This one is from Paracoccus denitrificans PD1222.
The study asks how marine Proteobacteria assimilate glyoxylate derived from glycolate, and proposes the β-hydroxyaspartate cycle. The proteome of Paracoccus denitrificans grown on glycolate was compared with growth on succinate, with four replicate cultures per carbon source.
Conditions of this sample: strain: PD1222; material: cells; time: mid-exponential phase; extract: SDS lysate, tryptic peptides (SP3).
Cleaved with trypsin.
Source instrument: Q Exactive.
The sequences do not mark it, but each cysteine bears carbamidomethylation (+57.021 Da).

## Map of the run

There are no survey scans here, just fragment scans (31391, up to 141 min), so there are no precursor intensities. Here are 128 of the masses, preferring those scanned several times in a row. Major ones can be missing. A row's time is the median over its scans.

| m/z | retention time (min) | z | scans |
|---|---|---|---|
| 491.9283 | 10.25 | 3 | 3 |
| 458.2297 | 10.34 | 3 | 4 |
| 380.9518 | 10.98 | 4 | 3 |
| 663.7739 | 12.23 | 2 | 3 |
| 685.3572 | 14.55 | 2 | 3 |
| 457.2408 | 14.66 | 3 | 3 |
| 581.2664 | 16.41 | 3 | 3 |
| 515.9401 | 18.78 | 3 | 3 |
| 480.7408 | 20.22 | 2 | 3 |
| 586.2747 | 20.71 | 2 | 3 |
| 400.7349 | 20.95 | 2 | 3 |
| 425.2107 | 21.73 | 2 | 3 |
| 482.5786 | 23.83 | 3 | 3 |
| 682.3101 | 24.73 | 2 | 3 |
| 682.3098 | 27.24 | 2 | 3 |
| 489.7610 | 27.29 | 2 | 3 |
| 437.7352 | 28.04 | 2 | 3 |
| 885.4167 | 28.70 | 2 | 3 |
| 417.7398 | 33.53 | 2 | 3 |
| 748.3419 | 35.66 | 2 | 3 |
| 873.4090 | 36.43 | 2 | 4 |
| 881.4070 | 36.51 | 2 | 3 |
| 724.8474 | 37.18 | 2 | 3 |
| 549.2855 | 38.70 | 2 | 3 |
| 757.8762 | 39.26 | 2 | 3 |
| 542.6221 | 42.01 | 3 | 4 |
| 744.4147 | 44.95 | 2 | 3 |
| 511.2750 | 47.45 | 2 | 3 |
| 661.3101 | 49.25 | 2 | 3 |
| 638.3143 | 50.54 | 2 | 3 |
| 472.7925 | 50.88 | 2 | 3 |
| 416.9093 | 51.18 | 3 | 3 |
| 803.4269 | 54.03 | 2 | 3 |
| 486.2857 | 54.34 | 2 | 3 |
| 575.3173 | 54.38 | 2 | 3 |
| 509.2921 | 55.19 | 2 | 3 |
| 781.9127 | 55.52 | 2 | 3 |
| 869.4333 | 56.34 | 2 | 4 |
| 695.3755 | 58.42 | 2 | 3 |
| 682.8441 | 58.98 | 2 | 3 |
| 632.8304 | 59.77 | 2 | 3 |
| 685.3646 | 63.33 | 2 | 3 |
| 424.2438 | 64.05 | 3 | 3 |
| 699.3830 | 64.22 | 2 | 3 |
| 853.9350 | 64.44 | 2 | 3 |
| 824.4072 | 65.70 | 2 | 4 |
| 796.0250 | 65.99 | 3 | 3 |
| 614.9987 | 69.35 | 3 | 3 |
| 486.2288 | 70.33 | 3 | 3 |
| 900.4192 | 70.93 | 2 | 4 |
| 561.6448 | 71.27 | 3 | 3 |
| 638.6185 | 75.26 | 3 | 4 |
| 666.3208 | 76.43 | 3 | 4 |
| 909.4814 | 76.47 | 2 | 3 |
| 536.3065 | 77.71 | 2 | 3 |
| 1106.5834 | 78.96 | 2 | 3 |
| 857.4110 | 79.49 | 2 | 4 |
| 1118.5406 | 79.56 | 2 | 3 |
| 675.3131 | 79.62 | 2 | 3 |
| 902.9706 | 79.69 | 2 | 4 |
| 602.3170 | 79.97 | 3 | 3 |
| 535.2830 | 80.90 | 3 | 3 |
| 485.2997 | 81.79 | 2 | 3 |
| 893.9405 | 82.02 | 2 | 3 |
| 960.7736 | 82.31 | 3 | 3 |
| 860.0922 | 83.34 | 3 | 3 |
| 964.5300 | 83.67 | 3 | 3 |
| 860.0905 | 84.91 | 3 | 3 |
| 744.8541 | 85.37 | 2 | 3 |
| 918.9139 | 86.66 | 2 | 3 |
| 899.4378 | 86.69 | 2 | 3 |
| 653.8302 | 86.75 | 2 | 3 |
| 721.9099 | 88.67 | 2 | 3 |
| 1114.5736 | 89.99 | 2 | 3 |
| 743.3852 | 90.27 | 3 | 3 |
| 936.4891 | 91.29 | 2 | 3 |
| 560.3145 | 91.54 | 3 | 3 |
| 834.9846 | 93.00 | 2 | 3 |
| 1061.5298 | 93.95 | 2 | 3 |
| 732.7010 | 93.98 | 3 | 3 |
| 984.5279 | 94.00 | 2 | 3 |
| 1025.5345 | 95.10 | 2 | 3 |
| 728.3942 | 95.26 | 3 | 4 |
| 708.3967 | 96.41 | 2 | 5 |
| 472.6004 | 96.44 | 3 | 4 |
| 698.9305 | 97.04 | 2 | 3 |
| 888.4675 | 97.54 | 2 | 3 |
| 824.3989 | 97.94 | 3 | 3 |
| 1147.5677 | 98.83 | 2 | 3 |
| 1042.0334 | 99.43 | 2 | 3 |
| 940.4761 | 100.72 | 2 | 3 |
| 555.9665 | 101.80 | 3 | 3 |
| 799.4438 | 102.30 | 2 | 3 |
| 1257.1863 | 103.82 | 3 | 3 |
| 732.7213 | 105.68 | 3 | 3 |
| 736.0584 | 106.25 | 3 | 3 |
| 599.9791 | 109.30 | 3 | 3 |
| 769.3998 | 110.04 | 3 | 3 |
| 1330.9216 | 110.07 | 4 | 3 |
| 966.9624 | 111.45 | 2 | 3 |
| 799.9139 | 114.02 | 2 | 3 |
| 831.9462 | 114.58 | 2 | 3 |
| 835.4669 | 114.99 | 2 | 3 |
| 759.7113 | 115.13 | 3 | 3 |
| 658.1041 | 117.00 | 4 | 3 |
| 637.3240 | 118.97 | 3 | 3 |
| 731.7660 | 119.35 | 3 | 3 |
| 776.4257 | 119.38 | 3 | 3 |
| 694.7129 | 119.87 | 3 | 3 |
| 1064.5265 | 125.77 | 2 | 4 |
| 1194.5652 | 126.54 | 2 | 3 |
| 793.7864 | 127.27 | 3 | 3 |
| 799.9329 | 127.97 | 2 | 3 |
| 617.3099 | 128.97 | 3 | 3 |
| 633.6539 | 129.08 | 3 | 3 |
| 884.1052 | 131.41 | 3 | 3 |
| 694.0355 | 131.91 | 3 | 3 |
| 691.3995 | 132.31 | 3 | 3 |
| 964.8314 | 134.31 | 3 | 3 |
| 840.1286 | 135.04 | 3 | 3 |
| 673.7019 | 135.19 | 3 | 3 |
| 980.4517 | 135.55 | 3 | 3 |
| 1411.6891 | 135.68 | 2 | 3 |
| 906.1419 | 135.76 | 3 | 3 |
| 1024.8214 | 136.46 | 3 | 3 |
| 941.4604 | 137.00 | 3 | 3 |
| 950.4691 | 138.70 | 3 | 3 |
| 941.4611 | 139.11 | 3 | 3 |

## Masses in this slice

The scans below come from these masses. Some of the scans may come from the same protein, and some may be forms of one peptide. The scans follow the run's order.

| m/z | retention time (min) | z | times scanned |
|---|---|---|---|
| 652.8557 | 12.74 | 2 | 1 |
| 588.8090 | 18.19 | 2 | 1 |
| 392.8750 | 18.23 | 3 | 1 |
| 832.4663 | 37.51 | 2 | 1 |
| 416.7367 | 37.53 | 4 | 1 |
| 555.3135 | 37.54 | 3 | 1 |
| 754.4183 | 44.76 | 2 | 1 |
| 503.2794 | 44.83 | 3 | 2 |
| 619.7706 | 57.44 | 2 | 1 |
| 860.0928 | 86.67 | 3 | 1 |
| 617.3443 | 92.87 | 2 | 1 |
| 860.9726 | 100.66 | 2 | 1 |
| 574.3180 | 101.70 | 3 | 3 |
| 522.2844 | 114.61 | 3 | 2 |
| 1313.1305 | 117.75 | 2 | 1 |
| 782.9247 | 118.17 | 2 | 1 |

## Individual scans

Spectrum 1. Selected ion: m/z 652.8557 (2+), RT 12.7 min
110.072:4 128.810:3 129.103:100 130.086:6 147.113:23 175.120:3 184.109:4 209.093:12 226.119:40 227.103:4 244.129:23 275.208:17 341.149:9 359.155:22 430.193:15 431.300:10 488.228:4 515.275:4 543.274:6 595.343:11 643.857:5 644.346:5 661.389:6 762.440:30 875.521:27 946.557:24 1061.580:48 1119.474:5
Best candidate: DKDALTTEGVKK (99%)
Matched peaks:
- y1-H2O, 129.10
- y1-NH3, 130.09
- y1, 147.11
- b2-H2O, 226.12
- b2-NH3, 227.10
- b2, 244.13
- y2, 275.21
- b3-H2O, 341.15
- b3, 359.16
- b4, 430.19
- y4, 431.30
- b5, 543.27
- y11^2, 595.34
- precursor-H2O^2, 643.86
- precursor-NH3^2, 644.35
- y6, 661.39
- y7, 762.44
- y8, 875.52
- y9, 946.56
- y10, 1061.58

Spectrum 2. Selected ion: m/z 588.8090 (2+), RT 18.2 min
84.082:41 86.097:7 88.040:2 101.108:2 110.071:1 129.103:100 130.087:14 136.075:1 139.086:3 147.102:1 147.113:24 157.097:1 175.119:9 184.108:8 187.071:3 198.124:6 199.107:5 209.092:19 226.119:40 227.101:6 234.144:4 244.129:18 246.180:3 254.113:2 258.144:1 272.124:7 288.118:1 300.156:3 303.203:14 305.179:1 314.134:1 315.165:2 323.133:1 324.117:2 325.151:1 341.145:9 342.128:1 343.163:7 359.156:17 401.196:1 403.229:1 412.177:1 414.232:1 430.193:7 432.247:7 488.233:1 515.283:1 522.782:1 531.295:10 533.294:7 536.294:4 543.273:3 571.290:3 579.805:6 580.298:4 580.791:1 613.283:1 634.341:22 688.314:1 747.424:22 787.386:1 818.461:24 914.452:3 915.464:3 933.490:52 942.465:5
Relative to scan 1, the neutral mass is about 128.09 Da lighter. Shared peaks include scan 1's b2, b3, b4, b5 and y1. Shifted by that mass: that scan's y4 to 303.20 (y3 here), y6 to 533.29 (y5 here), y7 to 634.34 (y6 here), y8 to 747.42 (y7 here), y9 to 818.46 (y8 here).
Best candidate: DKDALTTEGVK (99%)
Matched peaks:
- K-NH3 immonium, 84.08
- L/I immonium, 86.10
- a1, 88.04
- K immonium, 101.11
- y1-H2O, 129.10
- y1-NH3, 130.09
- y1, 147.11
- int. GV, 157.10
- int. DA, 187.07
- b2-H2O, 226.12
- b2-NH3, 227.10
- b2, 244.13
- y2, 246.18
- y5-H2O^2, 258.14
- int. TEG, 288.12
- int. DAL, 300.16
- y3, 303.20
- int. KDA, 315.17
- b3-H2O, 341.15
- b3-NH3, 342.13
- b3, 359.16
- y4-H2O, 414.23
- b4, 430.19
- y4, 432.25
- y5-H2O, 515.28
- y10-NH3^2, 522.78
- y10^2, 531.30
- y5, 533.29
- b5, 543.27
- precursor-H2O^2, 579.81
- precursor-NH3^2, 580.30
- y6, 634.34
- y7, 747.42
- y8, 818.46
- y9, 933.49

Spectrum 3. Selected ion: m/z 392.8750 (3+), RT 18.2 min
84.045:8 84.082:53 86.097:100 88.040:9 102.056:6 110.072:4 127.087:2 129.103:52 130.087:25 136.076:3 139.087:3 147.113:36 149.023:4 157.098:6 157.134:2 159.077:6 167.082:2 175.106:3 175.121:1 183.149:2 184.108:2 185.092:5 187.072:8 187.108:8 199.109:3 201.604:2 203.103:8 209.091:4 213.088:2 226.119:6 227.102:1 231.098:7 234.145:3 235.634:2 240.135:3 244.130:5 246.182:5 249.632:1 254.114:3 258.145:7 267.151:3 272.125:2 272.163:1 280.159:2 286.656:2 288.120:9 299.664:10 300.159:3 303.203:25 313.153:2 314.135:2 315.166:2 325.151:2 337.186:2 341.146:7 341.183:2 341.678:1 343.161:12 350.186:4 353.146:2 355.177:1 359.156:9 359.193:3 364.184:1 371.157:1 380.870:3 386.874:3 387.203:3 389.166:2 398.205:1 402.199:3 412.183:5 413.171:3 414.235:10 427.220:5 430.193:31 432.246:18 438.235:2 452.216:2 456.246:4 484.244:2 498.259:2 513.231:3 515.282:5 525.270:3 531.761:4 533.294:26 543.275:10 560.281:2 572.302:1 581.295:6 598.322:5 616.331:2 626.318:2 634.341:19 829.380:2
Same neutral mass as scan 2, in a different charge state and at about the same time. The peaks in common include that scan's b4, b5, y1, y2, y3, y4, y5 and y6.
Best candidate: DKDALTTEGVK (99%)
Matched peaks:
- E-H2O immonium, 84.05
- K-NH3 immonium, 84.08
- L/I immonium, 86.10
- a1, 88.04
- E immonium, 102.06
- y1-H2O, 129.10
- y1-NH3, 130.09
- y1, 147.11
- int. GV, 157.10
- int. DA-CO, 159.08
- int. TT-CO, 175.11
- int. TT-H2O, 185.09
- int. DA, 187.07
- int. TT, 203.10
- int. TE-H2O, 213.09
- b2-H2O, 226.12
- b2-NH3, 227.10
- int. TE, 231.10
- b2, 244.13
- y2, 246.18
- y5-H2O^2, 258.15
- y5^2, 267.15
- int. TEG, 288.12
- y3, 303.20
- int. KDA, 315.17
- b3-H2O, 341.15
- b3, 359.16
- b7-H2O^2, 364.18
- precursor-H2O^3, 386.87
- precursor-NH3^3, 387.20
- int. TTEG, 389.17
- a4, 402.20
- b4-H2O, 412.18
- b4-NH3, 413.17
- y4-H2O, 414.24
- b4, 430.19
- y4, 432.25
- y5-H2O, 515.28
- b5-H2O, 525.27
- y5, 533.29
- b5, 543.28
- y6-H2O, 616.33
- b6-H2O, 626.32
- y6, 634.34

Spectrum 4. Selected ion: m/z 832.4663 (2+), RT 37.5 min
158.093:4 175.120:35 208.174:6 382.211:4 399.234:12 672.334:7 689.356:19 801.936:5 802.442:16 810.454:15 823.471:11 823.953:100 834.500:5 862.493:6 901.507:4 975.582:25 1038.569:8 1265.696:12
Best candidate: RLENLHVLPTSQTR (90%)
Matched peaks:
- y1-NH3, 158.09
- y1, 175.12
- b3-NH3, 382.21
- b3, 399.23
- y6-NH3, 672.33
- y6, 689.36
- y7, 802.44
- precursor-H2O^2, 823.47
- precursor-NH3^2, 823.95
- a7, 834.50
- b7, 862.49
- y8, 901.51
- b8, 975.58
- y9, 1038.57
- y11, 1265.70

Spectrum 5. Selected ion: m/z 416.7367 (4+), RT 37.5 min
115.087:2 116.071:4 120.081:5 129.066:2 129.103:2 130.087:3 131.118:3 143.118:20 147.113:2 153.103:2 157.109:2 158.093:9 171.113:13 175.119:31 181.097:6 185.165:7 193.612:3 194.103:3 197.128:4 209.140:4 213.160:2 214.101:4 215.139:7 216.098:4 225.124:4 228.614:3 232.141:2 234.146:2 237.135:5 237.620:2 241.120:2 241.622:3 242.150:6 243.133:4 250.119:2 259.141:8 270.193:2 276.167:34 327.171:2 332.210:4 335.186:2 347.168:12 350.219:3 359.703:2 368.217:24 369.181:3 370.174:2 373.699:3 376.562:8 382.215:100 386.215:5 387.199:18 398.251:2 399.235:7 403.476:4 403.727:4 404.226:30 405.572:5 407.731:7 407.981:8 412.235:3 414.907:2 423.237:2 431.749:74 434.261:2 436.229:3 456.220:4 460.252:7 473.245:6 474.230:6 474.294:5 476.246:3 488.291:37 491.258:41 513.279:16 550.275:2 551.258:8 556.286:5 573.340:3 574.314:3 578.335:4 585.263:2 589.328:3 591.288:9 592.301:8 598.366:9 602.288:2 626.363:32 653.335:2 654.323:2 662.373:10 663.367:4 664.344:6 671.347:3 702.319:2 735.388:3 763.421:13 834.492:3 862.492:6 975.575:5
The same neutral mass as scan 4, at another charge and at about the same time. Shared peaks include scan 4's b3, b7, b8 and y1.
Best candidate: RLENLHVLPTSQTR (99%)
Matched peaks:
- y1-H2O, 157.11
- y1-NH3, 158.09
- y1, 175.12
- int. VL-CO, 185.17
- y3-H2O^2, 193.61
- y3-NH3^2, 194.10
- int. HV-CO, 209.14
- int. VL, 213.16
- int. LE-CO, 215.14
- int. SQ, 216.10
- int. LE-H2O, 225.12
- int. HV, 237.14
- y4-NH3^2, 237.62
- int. LE, 243.13
- y2-NH3, 259.14
- b2, 270.19
- y2, 276.17
- int. LHV, 350.22
- b6-NH3^2, 373.70
- b6^2, 382.22
- y3-H2O, 386.22
- y3-NH3, 387.20
- b3, 399.24
- y3, 404.23
- precursor-H2O^4, 412.24
- b7-NH3^2, 423.24
- b7^2, 431.75
- y4-H2O, 473.25
- y4-NH3, 474.23
- b8^2, 488.29
- y4, 491.26
- b4, 513.28
- b10-H2O^2, 578.34
- y5, 592.30
- a5, 598.37
- b5, 626.36
- y6-H2O, 671.35
- b6, 763.42
- a7, 834.49
- b7, 862.49
- b8, 975.58

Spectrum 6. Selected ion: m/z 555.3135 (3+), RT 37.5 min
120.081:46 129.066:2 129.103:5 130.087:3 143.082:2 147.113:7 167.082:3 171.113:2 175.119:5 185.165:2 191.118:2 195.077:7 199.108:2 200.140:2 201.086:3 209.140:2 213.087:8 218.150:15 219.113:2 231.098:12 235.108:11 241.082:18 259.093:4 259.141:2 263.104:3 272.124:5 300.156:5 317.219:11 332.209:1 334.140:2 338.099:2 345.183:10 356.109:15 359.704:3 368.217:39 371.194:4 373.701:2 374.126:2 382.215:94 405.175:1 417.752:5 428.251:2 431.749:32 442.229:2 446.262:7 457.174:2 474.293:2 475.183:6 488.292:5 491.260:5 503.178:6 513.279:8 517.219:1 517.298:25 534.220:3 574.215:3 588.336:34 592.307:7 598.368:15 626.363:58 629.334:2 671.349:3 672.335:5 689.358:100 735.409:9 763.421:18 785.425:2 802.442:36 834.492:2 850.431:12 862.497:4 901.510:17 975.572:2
Same neutral mass as scan 4, in a different charge state and at about the same time. Recurring here: that scan's b7, b8, y1, y6, y7 and y8.
Best candidate: RLENLHVLPTSQTR (99%)
Matched peaks:
- int. PT-CO, 171.11
- y1, 175.12
- b3-H2O^2, 191.12
- int. PT, 199.11
- y2-NH3, 259.14
- y6^2, 345.18
- b6-NH3^2, 373.70
- b6^2, 382.22
- b7^2, 431.75
- b8^2, 488.29
- y4, 491.26
- b4, 513.28
- y5, 592.31
- a5, 598.37
- b5, 626.36
- y6-H2O, 671.35
- y6-NH3, 672.34
- y6, 689.36
- b6, 763.42
- y7, 802.44
- a7, 834.49
- b7, 862.50
- y8, 901.51
- b8, 975.57
Likely also present: EEDFAAEVAK [z=2] - y1 147.11, y2 218.15, b2 259.09, y3 317.22, y4 446.26, y5 517.30, y6 588.34, y7 735.41, y8 850.43

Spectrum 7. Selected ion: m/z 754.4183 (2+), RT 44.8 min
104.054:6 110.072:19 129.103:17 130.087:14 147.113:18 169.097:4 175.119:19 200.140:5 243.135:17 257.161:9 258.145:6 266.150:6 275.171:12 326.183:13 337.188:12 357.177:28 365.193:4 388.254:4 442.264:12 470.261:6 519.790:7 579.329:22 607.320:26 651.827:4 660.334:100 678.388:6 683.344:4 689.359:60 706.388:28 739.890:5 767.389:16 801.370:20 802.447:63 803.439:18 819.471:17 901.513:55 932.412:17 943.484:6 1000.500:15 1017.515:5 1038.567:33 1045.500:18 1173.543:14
Against scan 5, this peptide measures about 156.10 Da lighter. The peaks in common include that scan's y1. Shifted by that mass: that scan's b3 to 243.14 (b2 here), b4 to 357.18 (b3 here), b5 to 470.26 (b4 here), b6 to 607.32 (b5 here), b7 to 706.39 (b6 here).
Best candidate: LENLHVLPTSQTR (99%)
Matched peaks:
- H immonium, 110.07
- y1, 175.12
- b2, 243.14
- b3, 357.18
- int. NLH, 365.19
- a4, 442.26
- b4, 470.26
- y9^2, 519.79
- a5, 579.33
- b5, 607.32
- y6, 689.36
- b6, 706.39
- y7, 802.45
- b7, 819.47
- y8, 901.51
- y9, 1038.57

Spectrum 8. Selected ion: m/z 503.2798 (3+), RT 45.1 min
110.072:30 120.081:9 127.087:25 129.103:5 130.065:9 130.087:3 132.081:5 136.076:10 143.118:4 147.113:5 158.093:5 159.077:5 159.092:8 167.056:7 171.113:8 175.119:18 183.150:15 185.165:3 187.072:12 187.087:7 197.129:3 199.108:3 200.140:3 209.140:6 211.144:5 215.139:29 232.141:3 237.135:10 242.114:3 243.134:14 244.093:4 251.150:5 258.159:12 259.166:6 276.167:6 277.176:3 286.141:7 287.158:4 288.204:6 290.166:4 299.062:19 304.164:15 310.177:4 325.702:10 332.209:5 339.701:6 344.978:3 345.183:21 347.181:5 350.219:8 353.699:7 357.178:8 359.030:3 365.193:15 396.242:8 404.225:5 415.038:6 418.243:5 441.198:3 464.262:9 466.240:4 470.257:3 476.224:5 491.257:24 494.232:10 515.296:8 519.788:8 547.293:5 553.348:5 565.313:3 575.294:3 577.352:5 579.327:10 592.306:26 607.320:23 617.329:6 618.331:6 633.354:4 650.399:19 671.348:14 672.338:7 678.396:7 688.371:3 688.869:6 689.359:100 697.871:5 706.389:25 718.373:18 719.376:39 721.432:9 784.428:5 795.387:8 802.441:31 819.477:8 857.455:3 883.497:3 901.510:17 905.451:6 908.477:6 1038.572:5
The same neutral mass as scan 7, in a different charge state and at about the same time. Shared peaks include that scan's b6, b7, y1, y6, y7, y8, y9 and y9^2.
Best candidate: LENLHVLPTSQTR (99%)
Matched peaks:
- H immonium, 110.07
- y1-NH3, 158.09
- int. PT-CO, 171.11
- y1, 175.12
- int. LP-CO, 183.15
- int. PT, 199.11
- int. HV-CO, 209.14
- int. LP, 211.14
- a2, 215.14
- int. HV, 237.14
- b2, 243.13
- int. EN, 244.09
- int. LH, 251.15
- y2-H2O, 258.16
- y2, 276.17
- int. PTS, 286.14
- b5^2, 304.16
- y6^2, 345.18
- int. LHV, 350.22
- b6^2, 353.70
- b3, 357.18
- int. NLH, 365.19
- y3, 404.23
- int. NLHV, 464.26
- b4, 470.26
- y4, 491.26
- int. ENLH, 494.23
- y9^2, 519.79
- a5, 579.33
- y5, 592.31
- b5, 607.32
- y11^2, 633.35
- y6-H2O, 671.35
- y6-NH3, 672.34
- a6, 678.40
- b6-H2O, 688.37
- y12-H2O^2, 688.87
- y6, 689.36
- y12^2, 697.87
- b6, 706.39
- y7-H2O, 784.43
- y7, 802.44
- b7, 819.48
- y8-H2O, 883.50
- y8, 901.51
- y9, 1038.57

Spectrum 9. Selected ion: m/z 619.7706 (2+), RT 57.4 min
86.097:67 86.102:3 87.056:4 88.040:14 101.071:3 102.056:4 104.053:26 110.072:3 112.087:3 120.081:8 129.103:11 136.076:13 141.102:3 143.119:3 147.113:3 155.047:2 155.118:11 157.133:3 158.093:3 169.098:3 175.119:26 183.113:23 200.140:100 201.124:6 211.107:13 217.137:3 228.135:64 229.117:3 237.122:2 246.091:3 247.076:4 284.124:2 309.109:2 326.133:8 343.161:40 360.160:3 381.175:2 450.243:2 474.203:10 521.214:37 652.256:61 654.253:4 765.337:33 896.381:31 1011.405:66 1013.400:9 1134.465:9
Best candidate: NLDMIMGCER (99%)
Matched peaks:
- L/I immonium, 86.10
- a1, 87.06
- D immonium, 88.04
- E immonium, 102.06
- M immonium, 104.05
- R-NH3 immonium, 112.09
- y1-NH3, 158.09
- y1, 175.12
- a2, 200.14
- int. LD-CO, 201.12
- b2-NH3, 211.11
- b2, 228.14
- int. LD, 229.12
- int. DM, 247.08
- b3-NH3, 326.13
- b3, 343.16
- int. LDM, 360.16
- b4, 474.20
- y4, 521.21
- y5, 652.26
- y6, 765.34
- y7, 896.38
- y8, 1011.41

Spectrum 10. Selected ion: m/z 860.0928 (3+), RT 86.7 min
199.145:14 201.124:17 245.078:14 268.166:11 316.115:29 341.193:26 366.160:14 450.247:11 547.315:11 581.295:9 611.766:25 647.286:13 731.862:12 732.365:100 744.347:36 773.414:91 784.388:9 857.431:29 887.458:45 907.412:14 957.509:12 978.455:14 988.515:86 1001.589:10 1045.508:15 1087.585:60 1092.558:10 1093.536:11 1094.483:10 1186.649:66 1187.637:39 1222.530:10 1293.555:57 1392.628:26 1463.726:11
Best candidate: GAHLAMYYADEAVVVTNPEVSSVR (99%)
Matched peaks:
- int. VV, 199.15
- int. VT, 201.12
- int. DE, 245.08
- int. ADE, 316.12
- b5, 450.25
- y5, 547.32
- b6, 581.30
- b11^2, 611.77
- b12^2, 647.29
- b7, 744.35
- y7, 773.41
- y8, 887.46
- b8, 907.41
- b9, 978.46
- y9, 988.52
- y10, 1087.59
- y11, 1186.65
- b11, 1222.53
- b12, 1293.56
- b13, 1392.63

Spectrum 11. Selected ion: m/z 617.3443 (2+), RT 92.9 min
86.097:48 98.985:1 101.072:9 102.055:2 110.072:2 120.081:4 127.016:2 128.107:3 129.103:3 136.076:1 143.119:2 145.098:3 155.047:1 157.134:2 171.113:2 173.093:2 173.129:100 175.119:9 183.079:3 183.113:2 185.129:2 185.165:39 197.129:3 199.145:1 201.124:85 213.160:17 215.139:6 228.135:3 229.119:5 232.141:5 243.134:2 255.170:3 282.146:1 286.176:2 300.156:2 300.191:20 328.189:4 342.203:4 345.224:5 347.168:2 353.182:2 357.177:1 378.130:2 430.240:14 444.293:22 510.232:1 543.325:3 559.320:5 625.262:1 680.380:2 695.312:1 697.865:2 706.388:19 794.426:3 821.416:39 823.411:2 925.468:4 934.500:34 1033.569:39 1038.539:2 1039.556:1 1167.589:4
Best candidate: TVVIDFDVGLR (99%)
Matched peaks:
- L/I immonium, 86.10
- F immonium, 120.08
- int. GL-CO, 143.12
- int. GL, 171.11
- a2, 173.13
- y1, 175.12
- b2-H2O, 183.11
- int. VI-CO, 185.17
- int. VV, 199.15
- b2, 201.12
- int. VI, 213.16
- int. ID, 229.12
- b3, 300.19
- int. VID, 328.19
- y3, 345.22
- int. DFD, 378.13
- y4, 444.29
- y5, 559.32
- y6, 706.39
- y7, 821.42
- y8, 934.50
- y9, 1033.57

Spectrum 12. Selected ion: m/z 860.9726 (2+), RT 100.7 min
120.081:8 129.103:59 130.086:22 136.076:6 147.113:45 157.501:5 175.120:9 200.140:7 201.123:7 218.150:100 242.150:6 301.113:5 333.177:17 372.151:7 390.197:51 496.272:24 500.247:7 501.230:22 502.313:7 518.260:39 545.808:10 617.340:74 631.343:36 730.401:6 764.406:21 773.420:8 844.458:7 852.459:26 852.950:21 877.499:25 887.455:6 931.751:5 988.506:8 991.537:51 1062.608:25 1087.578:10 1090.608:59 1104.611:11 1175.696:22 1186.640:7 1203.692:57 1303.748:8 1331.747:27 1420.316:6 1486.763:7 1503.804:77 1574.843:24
Best candidate: RVVFDFINVIQGDAK (99%)
Matched peaks:
- F immonium, 120.08
- y1-H2O, 129.10
- y1-NH3, 130.09
- y1, 147.11
- y2-H2O, 200.14
- y2-NH3, 201.12
- y2, 218.15
- int. IQ, 242.15
- int. QGD, 301.11
- y3, 333.18
- int. QGDA, 372.15
- y4, 390.20
- b8^2, 496.27
- y5-H2O, 500.25
- y5-NH3, 501.23
- b4, 502.31
- y5, 518.26
- b9^2, 545.81
- b5, 617.34
- y6, 631.34
- y7, 730.40
- b6, 764.41
- y8, 844.46
- precursor-NH3^2, 852.46
- b7, 877.50
- b8, 991.54
- a9, 1062.61
- y10-NH3, 1087.58
- b9, 1090.61
- y10, 1104.61
- a10, 1175.70
- b10, 1203.69
- a11, 1303.75
- b11, 1331.75
- b13-NH3, 1486.76
- b13, 1503.80
- b14, 1574.84

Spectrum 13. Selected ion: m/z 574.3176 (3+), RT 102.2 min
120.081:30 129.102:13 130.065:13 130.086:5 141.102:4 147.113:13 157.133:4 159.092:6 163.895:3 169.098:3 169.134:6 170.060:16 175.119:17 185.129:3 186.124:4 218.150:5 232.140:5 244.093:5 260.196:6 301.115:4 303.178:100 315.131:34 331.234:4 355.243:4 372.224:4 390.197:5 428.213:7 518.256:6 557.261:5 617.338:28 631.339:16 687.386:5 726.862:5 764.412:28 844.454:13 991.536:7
The same neutral mass as scan 12, at another charge, but 2 min later. The peaks in common include that scan's b6, b8, y1, y2, y4, y5, y6 and y8.
Best candidate: RVVFDFINVIQGDAK (99%)
Matched peaks:
- F immonium, 120.08
- y1-H2O, 129.10
- y1-NH3, 130.09
- y1, 147.11
- y2, 218.15
- int. GDA, 244.09
- int. QGD, 301.12
- b3, 355.24
- y4, 390.20
- y5, 518.26
- b5, 617.34
- y6, 631.34
- b6, 764.41
- y8, 844.45
- b8, 991.54

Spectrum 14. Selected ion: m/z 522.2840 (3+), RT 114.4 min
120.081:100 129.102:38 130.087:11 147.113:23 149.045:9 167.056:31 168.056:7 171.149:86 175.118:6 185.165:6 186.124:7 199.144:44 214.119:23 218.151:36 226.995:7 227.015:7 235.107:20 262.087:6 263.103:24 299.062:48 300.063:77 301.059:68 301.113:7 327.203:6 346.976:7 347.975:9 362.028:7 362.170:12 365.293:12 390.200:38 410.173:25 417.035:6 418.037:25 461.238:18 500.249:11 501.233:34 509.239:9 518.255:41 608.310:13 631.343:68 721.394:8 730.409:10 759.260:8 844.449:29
Relative to scan 12, the neutral mass is about 156.10 Da lighter. Shared peaks include scan 12's y1, y2, y4, y5, y6, y7 and y8. Shifted by that mass: that scan's b5 to 461.24 (b4 here), b6 to 608.31 (b5 here), b7 to 721.39 (b6 here).
Best candidate: VVFDFINVIQGDAK (99%)
Matched peaks:
- F immonium, 120.08
- y1-H2O, 129.10
- y1-NH3, 130.09
- y1, 147.11
- a2, 171.15
- int. NV-CO, 186.12
- b2, 199.14
- int. NV, 214.12
- y2, 218.15
- int. FD-CO, 235.11
- int. FD, 263.10
- int. QGD, 301.11
- int. INV, 327.20
- int. VFD, 362.17
- y4, 390.20
- int. FDF, 410.17
- b4, 461.24
- y5-H2O, 500.25
- y5-NH3, 501.23
- int. VFDF, 509.24
- y5, 518.26
- b5, 608.31
- y6, 631.34
- b6, 721.39
- y7, 730.41
- y8, 844.45

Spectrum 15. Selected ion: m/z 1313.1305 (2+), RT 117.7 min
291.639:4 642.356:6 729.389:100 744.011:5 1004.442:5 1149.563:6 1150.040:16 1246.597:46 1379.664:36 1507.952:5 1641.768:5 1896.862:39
Best candidate: VLDELREEFDYIVCDSPAGIER (60%); alternatively something else (40%)
Matched peaks:
- y6, 642.36
- y7, 729.39
- y9, 1004.44
- b10, 1246.60
- y12, 1379.66
- y14, 1641.77
- b15, 1896.86

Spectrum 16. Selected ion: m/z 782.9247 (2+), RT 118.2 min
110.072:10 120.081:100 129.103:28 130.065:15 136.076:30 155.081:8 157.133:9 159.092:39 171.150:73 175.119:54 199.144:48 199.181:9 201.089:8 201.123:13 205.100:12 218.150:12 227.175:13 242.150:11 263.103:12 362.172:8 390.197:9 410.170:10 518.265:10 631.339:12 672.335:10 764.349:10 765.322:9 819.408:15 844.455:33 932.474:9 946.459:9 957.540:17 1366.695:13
Same neutral mass as scan 14, in a different charge state, but 4 min later. The peaks in common include scan 14's b2, y2, y4, y5, y6 and y8.
Best candidate: VVFDFINVIQGDAK (99%)
Matched peaks:
- F immonium, 120.08
- y1-H2O, 129.10
- a2, 171.15
- b2, 199.14
- y2-NH3, 201.12
- y2, 218.15
- int. IQ, 242.15
- int. FD, 263.10
- int. VFD, 362.17
- y4, 390.20
- int. FDF, 410.17
- y5, 518.27
- y6, 631.34
- y8, 844.46
- y9, 957.54
- y12, 1366.70

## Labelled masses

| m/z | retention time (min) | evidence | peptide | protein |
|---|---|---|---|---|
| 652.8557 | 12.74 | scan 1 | DKDALTTEGVKK | Septum site-determining protein MinD (A1BB79) |
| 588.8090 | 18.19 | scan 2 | DKDALTTEGVK | Septum site-determining protein MinD (A1BB79) |
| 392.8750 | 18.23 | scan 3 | DKDALTTEGVK | Septum site-determining protein MinD (A1BB79) |
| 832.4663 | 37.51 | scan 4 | RLENLHVLPTSQTR | Septum site-determining protein MinD (A1BB79) |
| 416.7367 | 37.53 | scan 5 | RLENLHVLPTSQTR | Septum site-determining protein MinD (A1BB79) |
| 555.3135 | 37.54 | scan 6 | RLENLHVLPTSQTR | Septum site-determining protein MinD (A1BB79) |
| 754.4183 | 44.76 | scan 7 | LENLHVLPTSQTR | Septum site-determining protein MinD (A1BB79) |
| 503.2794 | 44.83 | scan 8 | LENLHVLPTSQTR | Septum site-determining protein MinD (A1BB79) |
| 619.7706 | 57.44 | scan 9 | NLDMIMGCER | Septum site-determining protein MinD (A1BB79) |
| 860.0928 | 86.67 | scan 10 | GAHLAMYYADEAVVVTNPEVSSVR | Septum site-determining protein MinD (A1BB79) |
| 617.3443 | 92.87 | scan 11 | TVVIDFDVGLR | Septum site-determining protein MinD (A1BB79) |
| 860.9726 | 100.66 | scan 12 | RVVFDFINVIQGDAK | Septum site-determining protein MinD (A1BB79) |
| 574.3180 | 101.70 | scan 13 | RVVFDFINVIQGDAK | Septum site-determining protein MinD (A1BB79) |
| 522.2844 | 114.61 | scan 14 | VVFDFINVIQGDAK | Septum site-determining protein MinD (A1BB79) |
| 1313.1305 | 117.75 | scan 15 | VLDELREEFDYIVCDSPAGIER (uncertain) | Septum site-determining protein MinD (A1BB79), if the peptide is right |
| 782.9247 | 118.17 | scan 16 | VVFDFINVIQGDAK | Septum site-determining protein MinD (A1BB79) |

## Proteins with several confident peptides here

- Scans 1, 2, 3, 4, 5, 6, 7, 8, 9, 10, 11, 12, 13, 14 and 16: 9 peptides of Septum site-determining protein MinD (Pden_4712, A1BB79). These scans cover residues 6-41, 51-76 and 99-122 of its 245 residues. Scan 15 may belong here too.